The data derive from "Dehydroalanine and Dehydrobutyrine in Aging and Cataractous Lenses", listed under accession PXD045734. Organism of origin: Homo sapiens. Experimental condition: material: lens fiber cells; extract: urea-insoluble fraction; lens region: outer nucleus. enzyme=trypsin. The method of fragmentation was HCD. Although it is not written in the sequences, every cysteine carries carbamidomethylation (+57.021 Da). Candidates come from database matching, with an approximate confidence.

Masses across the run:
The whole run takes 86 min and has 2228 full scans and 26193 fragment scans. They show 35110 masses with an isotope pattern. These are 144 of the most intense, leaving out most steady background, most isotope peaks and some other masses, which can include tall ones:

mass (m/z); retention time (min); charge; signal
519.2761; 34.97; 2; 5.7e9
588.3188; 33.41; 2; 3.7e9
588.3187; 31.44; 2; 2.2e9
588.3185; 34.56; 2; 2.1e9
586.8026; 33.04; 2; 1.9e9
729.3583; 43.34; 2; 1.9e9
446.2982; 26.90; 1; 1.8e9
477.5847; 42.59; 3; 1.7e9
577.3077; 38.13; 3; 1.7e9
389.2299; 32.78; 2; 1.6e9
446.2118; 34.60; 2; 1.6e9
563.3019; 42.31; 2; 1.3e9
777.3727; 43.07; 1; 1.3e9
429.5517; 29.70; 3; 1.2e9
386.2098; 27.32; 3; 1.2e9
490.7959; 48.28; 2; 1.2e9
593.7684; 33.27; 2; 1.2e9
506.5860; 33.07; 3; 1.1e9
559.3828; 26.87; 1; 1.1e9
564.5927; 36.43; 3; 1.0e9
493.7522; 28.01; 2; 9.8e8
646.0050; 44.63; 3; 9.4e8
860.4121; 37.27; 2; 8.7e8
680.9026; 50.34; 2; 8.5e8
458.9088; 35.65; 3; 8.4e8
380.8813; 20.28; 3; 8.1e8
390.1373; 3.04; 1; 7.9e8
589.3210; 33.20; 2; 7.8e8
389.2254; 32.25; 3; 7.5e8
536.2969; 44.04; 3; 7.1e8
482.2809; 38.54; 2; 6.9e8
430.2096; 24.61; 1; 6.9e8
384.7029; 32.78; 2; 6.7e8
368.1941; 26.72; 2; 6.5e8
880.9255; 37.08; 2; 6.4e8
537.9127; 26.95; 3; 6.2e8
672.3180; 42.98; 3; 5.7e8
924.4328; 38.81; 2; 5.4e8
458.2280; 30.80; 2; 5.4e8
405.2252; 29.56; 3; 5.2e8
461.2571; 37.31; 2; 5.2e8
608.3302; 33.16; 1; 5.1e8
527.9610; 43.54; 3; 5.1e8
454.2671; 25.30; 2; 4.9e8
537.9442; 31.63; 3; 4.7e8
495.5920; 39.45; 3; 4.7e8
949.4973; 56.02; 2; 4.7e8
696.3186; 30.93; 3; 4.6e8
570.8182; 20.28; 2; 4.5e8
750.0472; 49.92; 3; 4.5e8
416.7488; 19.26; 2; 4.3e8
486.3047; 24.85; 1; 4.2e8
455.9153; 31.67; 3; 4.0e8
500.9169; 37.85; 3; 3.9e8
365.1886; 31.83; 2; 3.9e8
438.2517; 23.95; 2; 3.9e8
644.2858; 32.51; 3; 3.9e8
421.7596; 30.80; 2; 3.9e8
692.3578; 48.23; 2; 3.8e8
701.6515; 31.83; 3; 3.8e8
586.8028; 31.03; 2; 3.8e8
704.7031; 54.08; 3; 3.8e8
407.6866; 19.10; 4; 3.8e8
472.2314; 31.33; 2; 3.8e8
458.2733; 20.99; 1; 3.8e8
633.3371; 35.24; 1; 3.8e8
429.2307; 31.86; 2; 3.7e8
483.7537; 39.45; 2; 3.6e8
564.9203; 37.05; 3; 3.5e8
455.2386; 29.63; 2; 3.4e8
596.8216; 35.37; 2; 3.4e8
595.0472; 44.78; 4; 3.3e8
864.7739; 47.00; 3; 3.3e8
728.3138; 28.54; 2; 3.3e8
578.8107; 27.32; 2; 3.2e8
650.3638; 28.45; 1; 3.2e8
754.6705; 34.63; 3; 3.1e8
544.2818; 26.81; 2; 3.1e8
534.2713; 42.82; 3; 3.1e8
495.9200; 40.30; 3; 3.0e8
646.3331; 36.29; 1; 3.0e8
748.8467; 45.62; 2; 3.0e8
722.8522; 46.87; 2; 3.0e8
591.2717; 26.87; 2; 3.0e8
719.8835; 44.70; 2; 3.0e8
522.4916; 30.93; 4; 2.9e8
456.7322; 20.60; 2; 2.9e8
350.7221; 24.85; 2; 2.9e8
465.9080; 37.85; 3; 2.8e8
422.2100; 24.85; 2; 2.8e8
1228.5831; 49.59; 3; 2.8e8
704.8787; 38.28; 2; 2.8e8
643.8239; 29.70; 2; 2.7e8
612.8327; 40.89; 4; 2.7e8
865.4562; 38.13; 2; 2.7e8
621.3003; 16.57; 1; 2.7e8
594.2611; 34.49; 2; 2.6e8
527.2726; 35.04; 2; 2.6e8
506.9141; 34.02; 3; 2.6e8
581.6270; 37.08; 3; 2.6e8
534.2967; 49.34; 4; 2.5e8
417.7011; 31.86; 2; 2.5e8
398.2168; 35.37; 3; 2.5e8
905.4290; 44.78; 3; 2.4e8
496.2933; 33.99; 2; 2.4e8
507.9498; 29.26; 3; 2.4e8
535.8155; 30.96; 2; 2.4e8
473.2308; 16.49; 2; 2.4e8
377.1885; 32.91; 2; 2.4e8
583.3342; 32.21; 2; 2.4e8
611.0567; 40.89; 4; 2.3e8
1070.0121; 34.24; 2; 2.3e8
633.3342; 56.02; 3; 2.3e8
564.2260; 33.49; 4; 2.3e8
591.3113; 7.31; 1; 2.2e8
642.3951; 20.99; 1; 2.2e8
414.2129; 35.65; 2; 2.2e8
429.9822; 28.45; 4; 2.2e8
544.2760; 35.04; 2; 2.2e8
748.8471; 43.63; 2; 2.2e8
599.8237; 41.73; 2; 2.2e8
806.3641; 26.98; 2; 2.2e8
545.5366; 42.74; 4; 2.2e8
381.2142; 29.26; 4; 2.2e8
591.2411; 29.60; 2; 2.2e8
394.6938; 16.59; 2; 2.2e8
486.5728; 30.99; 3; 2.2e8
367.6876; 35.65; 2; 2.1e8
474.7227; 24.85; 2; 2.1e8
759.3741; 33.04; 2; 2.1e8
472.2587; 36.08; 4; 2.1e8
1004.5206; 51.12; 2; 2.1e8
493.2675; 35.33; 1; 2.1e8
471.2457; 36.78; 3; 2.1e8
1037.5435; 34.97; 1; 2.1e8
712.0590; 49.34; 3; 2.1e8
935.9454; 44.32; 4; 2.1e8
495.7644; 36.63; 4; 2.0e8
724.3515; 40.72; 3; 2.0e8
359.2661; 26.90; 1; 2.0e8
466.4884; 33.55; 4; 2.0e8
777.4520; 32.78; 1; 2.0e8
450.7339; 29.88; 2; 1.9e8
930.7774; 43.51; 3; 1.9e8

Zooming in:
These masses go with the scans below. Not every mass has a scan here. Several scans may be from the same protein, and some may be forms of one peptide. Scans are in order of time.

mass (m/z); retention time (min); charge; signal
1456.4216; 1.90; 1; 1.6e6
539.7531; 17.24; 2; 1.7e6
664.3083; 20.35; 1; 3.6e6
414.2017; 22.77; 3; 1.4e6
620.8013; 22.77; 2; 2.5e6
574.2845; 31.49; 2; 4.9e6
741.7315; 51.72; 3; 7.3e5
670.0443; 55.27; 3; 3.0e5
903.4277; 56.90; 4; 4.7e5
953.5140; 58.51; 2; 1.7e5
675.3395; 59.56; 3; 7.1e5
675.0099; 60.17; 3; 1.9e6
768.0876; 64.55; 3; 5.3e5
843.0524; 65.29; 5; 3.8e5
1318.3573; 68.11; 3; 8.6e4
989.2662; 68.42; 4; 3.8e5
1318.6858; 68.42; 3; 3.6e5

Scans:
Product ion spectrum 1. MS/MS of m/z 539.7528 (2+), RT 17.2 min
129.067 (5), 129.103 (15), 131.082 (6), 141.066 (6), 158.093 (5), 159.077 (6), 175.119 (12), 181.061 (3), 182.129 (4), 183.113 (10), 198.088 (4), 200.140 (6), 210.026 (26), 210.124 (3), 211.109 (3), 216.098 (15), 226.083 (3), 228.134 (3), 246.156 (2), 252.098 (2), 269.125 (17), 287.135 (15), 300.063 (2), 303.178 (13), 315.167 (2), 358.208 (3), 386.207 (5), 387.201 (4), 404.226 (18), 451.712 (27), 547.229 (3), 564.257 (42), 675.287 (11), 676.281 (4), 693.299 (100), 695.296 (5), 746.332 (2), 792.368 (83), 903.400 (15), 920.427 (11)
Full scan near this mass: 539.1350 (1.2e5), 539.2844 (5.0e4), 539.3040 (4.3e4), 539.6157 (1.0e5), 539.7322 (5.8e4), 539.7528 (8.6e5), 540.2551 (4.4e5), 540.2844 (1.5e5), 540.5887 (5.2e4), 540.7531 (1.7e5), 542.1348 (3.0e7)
Peptide: ASQVECTGAR [0.99]
Source protein: Leucine-rich repeat-containing protein 15 (LRRC15, Q8TF66)
Fragment ions: y1 (175.119), y2 (246.156), y3 (303.178), y4 (404.226), y5 (564.257), y6 (693.299), y7 (792.368), y8 (920.427), b2 (159.077), b3 (287.135), b4 (386.207), y1-NH3 (158.093), y4-NH3 (387.201), y5-NH3 (547.229), y8-NH3 (903.400), y8-H2O++ (451.712), b2-H2O (141.066), b3-H2O (269.125), a2 (131.082), a4 (358.208), internal GA (129.067), internal SQ-H2O (198.088), internal QV-CO (200.140), internal SQ (216.098), internal QV (228.134), internal SQV (315.167)

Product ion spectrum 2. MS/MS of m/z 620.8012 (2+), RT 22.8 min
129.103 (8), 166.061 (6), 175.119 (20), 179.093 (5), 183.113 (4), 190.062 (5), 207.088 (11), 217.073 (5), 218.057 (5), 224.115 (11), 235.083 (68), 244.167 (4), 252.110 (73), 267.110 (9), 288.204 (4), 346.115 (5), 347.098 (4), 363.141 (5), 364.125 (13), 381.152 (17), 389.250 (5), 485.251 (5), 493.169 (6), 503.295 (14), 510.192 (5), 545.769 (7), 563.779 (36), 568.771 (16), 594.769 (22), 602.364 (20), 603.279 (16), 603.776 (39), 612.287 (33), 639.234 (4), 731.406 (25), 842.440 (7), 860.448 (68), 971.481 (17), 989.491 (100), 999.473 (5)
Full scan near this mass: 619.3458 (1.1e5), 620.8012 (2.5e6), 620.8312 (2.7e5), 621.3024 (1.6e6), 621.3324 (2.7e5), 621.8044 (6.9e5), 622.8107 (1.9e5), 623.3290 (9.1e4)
Peptide: NHEEEVNTLR [0.99]
Source protein: Keratin, type I cuticular Ha4 (KRT34, O76011) (or a close relative), a common contaminant
Fragment ions: y1 (175.119), y2 (288.204), y3 (389.250), y4 (503.295), y5 (602.364), y6 (731.406), y7 (860.448), y8 (989.491), y9++ (563.779), b2 (252.110), b3 (381.152), b4 (510.192), b5 (639.234), y7-H2O (842.440), y8-H2O (971.481), b2-NH3 (235.083), b3-H2O (363.141), b3-NH3 (364.125), b4-NH3 (493.169), a2 (224.115), prec-NH3++ (612.287), internal HE (267.110)

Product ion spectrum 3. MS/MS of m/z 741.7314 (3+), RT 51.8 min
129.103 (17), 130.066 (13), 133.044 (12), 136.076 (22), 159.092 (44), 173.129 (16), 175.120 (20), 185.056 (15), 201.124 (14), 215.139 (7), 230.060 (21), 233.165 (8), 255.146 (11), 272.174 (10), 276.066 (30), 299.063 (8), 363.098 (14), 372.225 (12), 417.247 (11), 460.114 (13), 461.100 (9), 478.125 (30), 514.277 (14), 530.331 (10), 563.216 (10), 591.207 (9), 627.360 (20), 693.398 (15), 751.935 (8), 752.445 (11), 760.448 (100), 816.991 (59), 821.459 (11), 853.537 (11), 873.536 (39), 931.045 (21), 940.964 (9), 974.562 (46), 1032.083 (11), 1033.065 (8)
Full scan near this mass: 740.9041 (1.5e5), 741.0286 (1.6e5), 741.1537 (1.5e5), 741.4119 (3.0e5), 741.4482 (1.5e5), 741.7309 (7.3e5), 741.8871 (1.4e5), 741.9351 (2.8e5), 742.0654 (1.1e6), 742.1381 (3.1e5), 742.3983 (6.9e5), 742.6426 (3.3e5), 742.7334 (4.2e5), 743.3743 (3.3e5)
Peptide: CDSDILPLRNWLLLNQPR [0.99]
Source protein: Leucine-rich repeat-containing protein 15 (LRRC15, Q8TF66)
Fragment ions: y1 (175.120), y2 (272.174), y4 (514.277), y5 (627.360), y7 (853.537), y12++ (760.448), y13++ (816.991), y14++ (873.536), y15++ (931.045), y16++ (974.562), y17++ (1032.083), b2 (276.066), b3 (363.098), b4 (478.125), b5 (591.207), y2-NH3 (255.146), y12-NH3++ (751.935), b4-H2O (460.114), a1 (133.044), a5 (563.216), imm(W) (159.092)

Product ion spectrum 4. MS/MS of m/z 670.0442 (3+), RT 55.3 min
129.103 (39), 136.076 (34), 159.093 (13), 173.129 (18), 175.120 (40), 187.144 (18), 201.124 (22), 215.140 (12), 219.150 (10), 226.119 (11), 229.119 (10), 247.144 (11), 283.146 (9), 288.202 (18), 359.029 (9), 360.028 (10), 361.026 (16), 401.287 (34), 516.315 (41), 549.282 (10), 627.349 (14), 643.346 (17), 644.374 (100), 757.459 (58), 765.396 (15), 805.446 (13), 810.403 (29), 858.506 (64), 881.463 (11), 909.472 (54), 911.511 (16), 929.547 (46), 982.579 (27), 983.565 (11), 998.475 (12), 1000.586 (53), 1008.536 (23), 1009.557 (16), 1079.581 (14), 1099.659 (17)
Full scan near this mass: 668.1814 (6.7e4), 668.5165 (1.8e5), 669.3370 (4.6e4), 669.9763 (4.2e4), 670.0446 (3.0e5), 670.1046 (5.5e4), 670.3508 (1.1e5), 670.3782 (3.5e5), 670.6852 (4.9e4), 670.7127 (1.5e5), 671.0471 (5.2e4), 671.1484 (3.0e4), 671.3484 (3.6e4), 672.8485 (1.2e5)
Peptide: LKQ[Deamidated]EYFVVAATLQDIIR [0.90]
Source protein: Glycogen phosphorylase, brain form (PYGB, P11216) (or a close relative)
Fragment ions: y1 (175.120), y2 (288.202), y3 (401.287), y4 (516.315), y5 (644.374), y6 (757.459), y7 (858.506), y8 (929.547), y9 (1000.586), y10 (1099.659), b6 (810.403), b7 (909.472), b8 (1008.536), b9 (1079.581), y5-NH3 (627.349), y9-H2O (982.579), y9-NH3 (983.565), internal TL-CO (187.144), internal DI-CO (201.124), internal TL (215.140), internal FV-CO (219.150), internal DI (229.119), internal FV (247.144), imm(Y) (136.076)

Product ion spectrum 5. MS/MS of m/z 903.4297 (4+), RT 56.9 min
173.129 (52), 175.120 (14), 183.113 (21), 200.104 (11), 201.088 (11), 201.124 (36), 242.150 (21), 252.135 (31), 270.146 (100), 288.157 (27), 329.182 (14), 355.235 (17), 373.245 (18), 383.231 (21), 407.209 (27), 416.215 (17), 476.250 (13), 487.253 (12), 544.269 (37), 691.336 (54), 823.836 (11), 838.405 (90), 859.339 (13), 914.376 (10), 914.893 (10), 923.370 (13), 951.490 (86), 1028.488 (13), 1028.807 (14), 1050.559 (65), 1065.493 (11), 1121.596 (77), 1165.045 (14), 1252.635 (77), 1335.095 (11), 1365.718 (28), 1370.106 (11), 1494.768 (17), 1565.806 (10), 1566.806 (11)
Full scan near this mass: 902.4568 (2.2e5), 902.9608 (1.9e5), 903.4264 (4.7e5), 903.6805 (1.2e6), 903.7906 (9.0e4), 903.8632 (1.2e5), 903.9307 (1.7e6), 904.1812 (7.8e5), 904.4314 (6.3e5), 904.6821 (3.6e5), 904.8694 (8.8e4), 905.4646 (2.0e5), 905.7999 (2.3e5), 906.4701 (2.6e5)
Peptide: ISSIQATTAAGSGHPTSCCSAAEIMAVLFFHTMR [0.90]
Source protein: Transketolase (TKT, P29401)
Fragment ions: y1 (175.120), y3 (407.209), y4 (544.269), y5 (691.336), y6 (838.405), y7 (951.490), y7++ (476.250), y8 (1050.559), y9 (1121.596), y10 (1252.635), y11 (1365.718), y12 (1494.768), y13 (1565.806), y20++ (1165.045), b2 (201.124), b3 (288.157), b2-H2O (183.113), b3-H2O (270.146), b4-H2O (383.231), a2 (173.129), internal QA (200.104), internal AE (201.088), internal IQ (242.150), internal SIQ (329.182), internal SSIQ (416.215), y13 M+1 (1566.806)

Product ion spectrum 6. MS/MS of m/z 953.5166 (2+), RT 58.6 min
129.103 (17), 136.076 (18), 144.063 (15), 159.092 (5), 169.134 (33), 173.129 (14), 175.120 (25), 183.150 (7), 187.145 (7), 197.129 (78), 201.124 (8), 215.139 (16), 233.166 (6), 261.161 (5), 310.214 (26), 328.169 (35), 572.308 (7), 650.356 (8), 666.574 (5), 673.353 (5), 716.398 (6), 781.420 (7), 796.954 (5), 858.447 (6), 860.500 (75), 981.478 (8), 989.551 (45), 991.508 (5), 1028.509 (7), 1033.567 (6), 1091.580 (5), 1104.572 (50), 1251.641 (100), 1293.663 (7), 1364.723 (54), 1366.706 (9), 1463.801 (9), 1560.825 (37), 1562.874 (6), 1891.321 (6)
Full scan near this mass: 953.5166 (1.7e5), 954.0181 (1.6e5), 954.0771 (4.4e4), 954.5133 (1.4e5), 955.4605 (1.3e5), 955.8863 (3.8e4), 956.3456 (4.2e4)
Peptide: ITMPVIFN[Deamidated]EPLSFLQR [0.99]
Source protein: Oxysterol-binding protein-related protein 1 (OSBPL1A, Q9BXW6)
Fragment ions: y1 (175.120), y7 (860.500), y8 (989.551), y9 (1104.572), y10 (1251.641), y11 (1364.723), y12 (1463.801), b2 (215.139), b2-H2O (197.129), b3-H2O (328.169), b9-H2O (1028.509), a2 (187.145), internal LS-CO (173.129), internal LS (201.124), internal IF-CO (233.166), internal IF (261.161), internal PVI (310.214), internal PVIFN[Deamidated] (572.308)

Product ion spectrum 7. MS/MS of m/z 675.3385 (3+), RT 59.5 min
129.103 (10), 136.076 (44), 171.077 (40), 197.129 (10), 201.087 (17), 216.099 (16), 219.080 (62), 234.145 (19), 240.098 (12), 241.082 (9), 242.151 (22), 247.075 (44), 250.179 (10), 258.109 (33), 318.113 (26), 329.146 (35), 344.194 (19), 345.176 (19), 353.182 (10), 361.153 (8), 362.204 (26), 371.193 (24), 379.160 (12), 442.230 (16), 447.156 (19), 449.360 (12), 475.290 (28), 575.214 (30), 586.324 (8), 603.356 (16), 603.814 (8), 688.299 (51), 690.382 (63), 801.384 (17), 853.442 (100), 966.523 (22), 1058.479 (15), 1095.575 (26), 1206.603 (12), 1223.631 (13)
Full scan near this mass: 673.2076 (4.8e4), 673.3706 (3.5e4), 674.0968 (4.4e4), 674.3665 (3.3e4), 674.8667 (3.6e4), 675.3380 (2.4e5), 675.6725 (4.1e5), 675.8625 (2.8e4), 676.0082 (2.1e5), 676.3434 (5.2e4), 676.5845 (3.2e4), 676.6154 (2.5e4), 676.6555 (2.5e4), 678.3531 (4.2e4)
Peptide: N[Deamidated]MAEQIIQEIYSQIQSK [0.98]
Source protein: Transketolase (TKT, P29401)
Fragment ions: y2 (234.145), y3 (362.204), y4 (475.290), y6 (690.382), y7 (853.442), y8 (966.523), y9 (1095.575), y10 (1223.631), b2 (247.075), b3 (318.113), b4 (447.156), b5 (575.214), b6 (688.299), b7 (801.384), b9 (1058.479), y1-H2O (129.103), y3-H2O (344.194), y3-NH3 (345.176), y5-NH3 (586.324), y10-NH3 (1206.603), a2 (219.080), internal AE (201.087), internal SQ (216.099), internal EQ-H2O (240.098), internal QI (242.151), internal EQ (258.109), internal AEQ (329.146), internal EQI-H2O (353.182), internal YSQ-H2O (361.153), internal EQI (371.193), internal YSQ (379.160), internal AEQI (442.230), imm(Y) (136.076)

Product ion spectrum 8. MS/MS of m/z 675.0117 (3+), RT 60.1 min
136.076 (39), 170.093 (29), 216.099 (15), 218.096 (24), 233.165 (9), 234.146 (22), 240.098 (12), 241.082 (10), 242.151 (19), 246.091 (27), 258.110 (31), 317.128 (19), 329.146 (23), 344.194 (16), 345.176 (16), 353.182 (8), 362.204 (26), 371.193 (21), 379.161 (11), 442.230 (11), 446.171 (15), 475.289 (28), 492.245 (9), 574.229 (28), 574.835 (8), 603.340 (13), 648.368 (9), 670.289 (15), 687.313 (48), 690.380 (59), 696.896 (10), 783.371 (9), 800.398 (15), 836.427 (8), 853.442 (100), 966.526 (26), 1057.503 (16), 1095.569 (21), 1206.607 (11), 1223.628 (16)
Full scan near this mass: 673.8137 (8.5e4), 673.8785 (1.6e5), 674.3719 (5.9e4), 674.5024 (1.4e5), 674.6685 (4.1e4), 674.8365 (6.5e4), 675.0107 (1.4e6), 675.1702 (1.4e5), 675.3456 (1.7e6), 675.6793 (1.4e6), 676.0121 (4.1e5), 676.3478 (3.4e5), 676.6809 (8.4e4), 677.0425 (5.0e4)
Against scan 7, the neutral mass is about 0.98 Da lighter. The peaks in common include scan 7's y2, y3, y4, y6, y7, y8, y9 and y10. Moved by the same mass: scan 7's b2 to 246.091, b3 to 317.128, b4 to 446.171, b5 to 574.229, b6 to 687.313.
Peptide: NMAEQIIQEIYSQIQSK [0.99]
Source protein: Transketolase (TKT, P29401)
Fragment ions: y2 (234.146), y3 (362.204), y4 (475.289), y6 (690.380), y7 (853.442), y8 (966.526), y9 (1095.569), y10 (1223.628), b2 (246.091), b3 (317.128), b4 (446.171), b5 (574.229), b6 (687.313), b7 (800.398), b9 (1057.503), y3-H2O (344.194), y3-NH3 (345.176), y10-NH3 (1206.607), b6-NH3 (670.289), b7-NH3 (783.371), a2 (218.096), internal SQ (216.099), internal EQ-H2O (240.098), internal QI (242.151), internal EQ (258.110), internal AEQ (329.146), internal EQI-H2O (353.182), internal EQI (371.193), internal YSQ (379.161), internal AEQI (442.230), internal IYSQ (492.245), imm(Y) (136.076)

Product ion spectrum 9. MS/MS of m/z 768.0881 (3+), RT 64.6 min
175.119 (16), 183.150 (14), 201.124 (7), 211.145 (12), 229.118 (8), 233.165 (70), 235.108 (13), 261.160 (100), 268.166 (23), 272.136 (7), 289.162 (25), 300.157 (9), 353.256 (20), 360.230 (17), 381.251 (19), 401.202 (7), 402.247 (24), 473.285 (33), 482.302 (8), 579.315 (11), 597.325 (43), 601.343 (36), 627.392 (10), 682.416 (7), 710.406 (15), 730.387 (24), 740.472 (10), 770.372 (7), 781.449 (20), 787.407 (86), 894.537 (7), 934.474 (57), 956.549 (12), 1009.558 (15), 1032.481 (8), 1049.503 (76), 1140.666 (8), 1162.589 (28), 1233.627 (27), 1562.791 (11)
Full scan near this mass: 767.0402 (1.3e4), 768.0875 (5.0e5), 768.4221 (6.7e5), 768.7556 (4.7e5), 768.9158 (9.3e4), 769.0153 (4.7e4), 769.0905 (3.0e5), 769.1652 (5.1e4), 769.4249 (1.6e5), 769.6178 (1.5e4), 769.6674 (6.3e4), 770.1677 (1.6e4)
Peptide: unidentified

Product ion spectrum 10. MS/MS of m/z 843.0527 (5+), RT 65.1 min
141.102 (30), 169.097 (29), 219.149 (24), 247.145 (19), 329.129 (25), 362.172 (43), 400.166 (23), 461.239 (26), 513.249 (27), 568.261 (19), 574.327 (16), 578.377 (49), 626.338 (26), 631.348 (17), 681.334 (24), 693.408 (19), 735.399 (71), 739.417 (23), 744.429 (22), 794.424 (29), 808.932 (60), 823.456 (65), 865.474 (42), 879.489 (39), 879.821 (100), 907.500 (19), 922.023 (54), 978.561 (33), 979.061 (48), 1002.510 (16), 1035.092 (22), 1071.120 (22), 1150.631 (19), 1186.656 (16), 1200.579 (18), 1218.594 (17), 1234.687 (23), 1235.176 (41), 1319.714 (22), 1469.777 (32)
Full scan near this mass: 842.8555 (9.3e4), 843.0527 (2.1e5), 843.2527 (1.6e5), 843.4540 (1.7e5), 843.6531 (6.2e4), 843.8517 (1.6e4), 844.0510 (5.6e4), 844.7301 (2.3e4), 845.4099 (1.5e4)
Peptide: FVDVLGLEEESLGSVPAPACALLLLFPLTAQHEN[Deamidated]FRKK selected as M+1 [0.85] / none of these [0.15]
Source protein: Ubiquitin carboxyl-terminal hydrolase isozyme L1 (UCHL1, P09936)
Fragment ions: y4 (578.377), y5 (693.408), y12 (1469.777), y12++ (735.399), y13++ (808.932), y14++ (865.474), y15++ (922.023), y16++ (978.561), y17++ (1035.092), y19++ (1150.631), y21++ (1234.687), y21+++ (823.456), y23+++ (879.489), b2 (247.145), b3 (362.172), b4 (461.239), b5 (574.327), b6 (631.348), b7 (744.429), b9 (1002.510), b11 (1218.594), b11-H2O (1200.579), a2 (219.149), internal PA-CO (141.102), internal PA (169.097), internal PAC (329.129), internal APAC (400.166), internal PACAL (513.249), internal PACALL (626.338), y23+++ M+1 (879.821), y16++ M+1 (979.061)

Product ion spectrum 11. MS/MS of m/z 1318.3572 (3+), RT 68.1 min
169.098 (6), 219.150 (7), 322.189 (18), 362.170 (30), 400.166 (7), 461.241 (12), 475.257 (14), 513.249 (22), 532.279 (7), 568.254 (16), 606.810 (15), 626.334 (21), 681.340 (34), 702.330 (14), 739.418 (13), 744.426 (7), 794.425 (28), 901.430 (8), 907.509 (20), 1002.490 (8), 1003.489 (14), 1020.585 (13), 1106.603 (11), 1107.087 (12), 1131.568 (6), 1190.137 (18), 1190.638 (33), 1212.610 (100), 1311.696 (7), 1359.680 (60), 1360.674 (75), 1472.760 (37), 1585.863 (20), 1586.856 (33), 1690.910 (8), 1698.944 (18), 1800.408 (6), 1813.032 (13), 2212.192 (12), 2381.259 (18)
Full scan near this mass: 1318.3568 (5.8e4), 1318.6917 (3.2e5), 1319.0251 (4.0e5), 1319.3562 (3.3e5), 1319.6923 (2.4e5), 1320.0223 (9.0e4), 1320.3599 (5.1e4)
Peptide: FVDVLGLEEESLGSVPAPACALLLLFPLTAQHENFR [0.90]
Source protein: Ubiquitin carboxyl-terminal hydrolase isozyme L1 (UCHL1, P09936)
Fragment ions: y2 (322.189), y5 (702.330), y7 (901.430), y8 (1002.490), y10 (1212.610), y10++ (606.810), y11 (1359.680), y12 (1472.760), y13 (1585.863), y14 (1698.944), y21++ (1190.137), y24++ (1311.696), b3 (362.170), b4 (461.241), b7 (744.426), b10 (1131.568), a2 (219.150), internal PA (169.098), internal APAC (400.166), internal PACAL (513.249), internal PAPACA (568.254), internal PACALL (626.334), y21++ M+1 (1190.638), y11 M+1 (1360.674), y13 M+1 (1586.856)

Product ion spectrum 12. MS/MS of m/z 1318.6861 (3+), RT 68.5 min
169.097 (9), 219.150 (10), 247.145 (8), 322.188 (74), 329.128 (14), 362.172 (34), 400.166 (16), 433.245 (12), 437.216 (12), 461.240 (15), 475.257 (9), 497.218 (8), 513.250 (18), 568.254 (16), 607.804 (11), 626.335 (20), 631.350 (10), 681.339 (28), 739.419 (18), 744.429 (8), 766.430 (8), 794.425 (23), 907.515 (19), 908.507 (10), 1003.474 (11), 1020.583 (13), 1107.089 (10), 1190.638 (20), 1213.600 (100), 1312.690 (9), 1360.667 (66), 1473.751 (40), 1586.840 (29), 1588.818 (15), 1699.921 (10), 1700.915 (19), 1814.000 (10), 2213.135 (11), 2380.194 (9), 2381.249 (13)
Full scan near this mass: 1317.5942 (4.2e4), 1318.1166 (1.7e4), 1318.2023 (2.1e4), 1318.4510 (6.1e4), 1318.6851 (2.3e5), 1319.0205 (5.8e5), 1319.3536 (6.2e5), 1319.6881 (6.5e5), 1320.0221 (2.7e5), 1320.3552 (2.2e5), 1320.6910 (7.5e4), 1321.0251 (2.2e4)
Against scan 11, this peptide measures about 0.99 Da heavier. The peaks in common include scan 11's b3, b4, b7 and y2. Moved by the same mass: that scan's y10 to 1213.600, y11 to 1360.667, y12 to 1473.751, y13 to 1586.840, y14 to 1699.921.
Peptide: FVDVLGLEEESLGSVPAPACALLLLFPLTAQHEN[Deamidated]FR [0.90]
Source protein: Ubiquitin carboxyl-terminal hydrolase isozyme L1 (UCHL1, P09936)
Fragment ions: y2 (322.188), y3 (437.216), y10 (1213.600), y11 (1360.667), y12 (1473.751), y13 (1586.840), y14 (1699.921), y21++ (1190.638), b2 (247.145), b3 (362.172), b4 (461.240), b6 (631.350), b7 (744.429), a2 (219.150), a4 (433.245), prec-H2O+++ (1312.690), internal PA (169.097), internal PAC (329.128), internal APAC (400.166), internal PAPAC (497.218), internal PACAL (513.250), internal PAPACA (568.254), internal PACALL (626.335), y14 M+1 (1700.915)

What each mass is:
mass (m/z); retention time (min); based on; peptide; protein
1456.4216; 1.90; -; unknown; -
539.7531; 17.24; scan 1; ASQVECTGAR; LRRC15
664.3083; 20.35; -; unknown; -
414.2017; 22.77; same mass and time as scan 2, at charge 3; NHEEEVNTLR; KRT34 (or a close relative), a contaminant
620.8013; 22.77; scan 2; NHEEEVNTLR; KRT34 (or a close relative), a contaminant
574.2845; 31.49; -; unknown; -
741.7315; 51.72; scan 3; CDSDILPLRNWLLLNQPR; LRRC15
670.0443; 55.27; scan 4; LKQ[Deamidated]EYFVVAATLQDIIR; PYGB (or a close relative)
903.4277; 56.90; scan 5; ISSIQATTAAGSGHPTSCCSAAEIMAVLFFHTMR; TKT
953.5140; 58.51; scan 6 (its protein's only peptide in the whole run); ITMPVIFN[Deamidated]EPLSFLQR; OSBPL1A (rests on one peptide)
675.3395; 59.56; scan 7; N[Deamidated]MAEQIIQEIYSQIQSK; TKT
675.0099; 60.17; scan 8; NMAEQIIQEIYSQIQSK; TKT
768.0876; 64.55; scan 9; unknown; -
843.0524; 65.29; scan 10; FVDVLGLEEESLGSVPAPACALLLLFPLTAQHEN[Deamidated]FRKK selected as M+1; UCHL1
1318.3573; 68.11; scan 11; FVDVLGLEEESLGSVPAPACALLLLFPLTAQHENFR; UCHL1
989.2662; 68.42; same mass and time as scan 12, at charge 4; FVDVLGLEEESLGSVPAPACALLLLFPLTAQHEN[Deamidated]FR; UCHL1
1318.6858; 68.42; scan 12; FVDVLGLEEESLGSVPAPACALLLLFPLTAQHEN[Deamidated]FR; UCHL1

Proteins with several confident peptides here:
- Scans 1 and 3: 2 peptides of Leucine-rich repeat-containing protein 15 (LRRC15, Q8TF66). These scans cover residues 34-43 and 427-444 of its 581 residues.
- Scans 5, 7 and 8: 2 peptides of Transketolase (TKT, P29401). These scans cover residues 24-57 and 265-281 of its 623 residues.
- Scans 10, 11 and 12: 2 peptides of Ubiquitin carboxyl-terminal hydrolase isozyme L1 (UCHL1, P09936). These scans cover residues 28-65 of its 223 residues.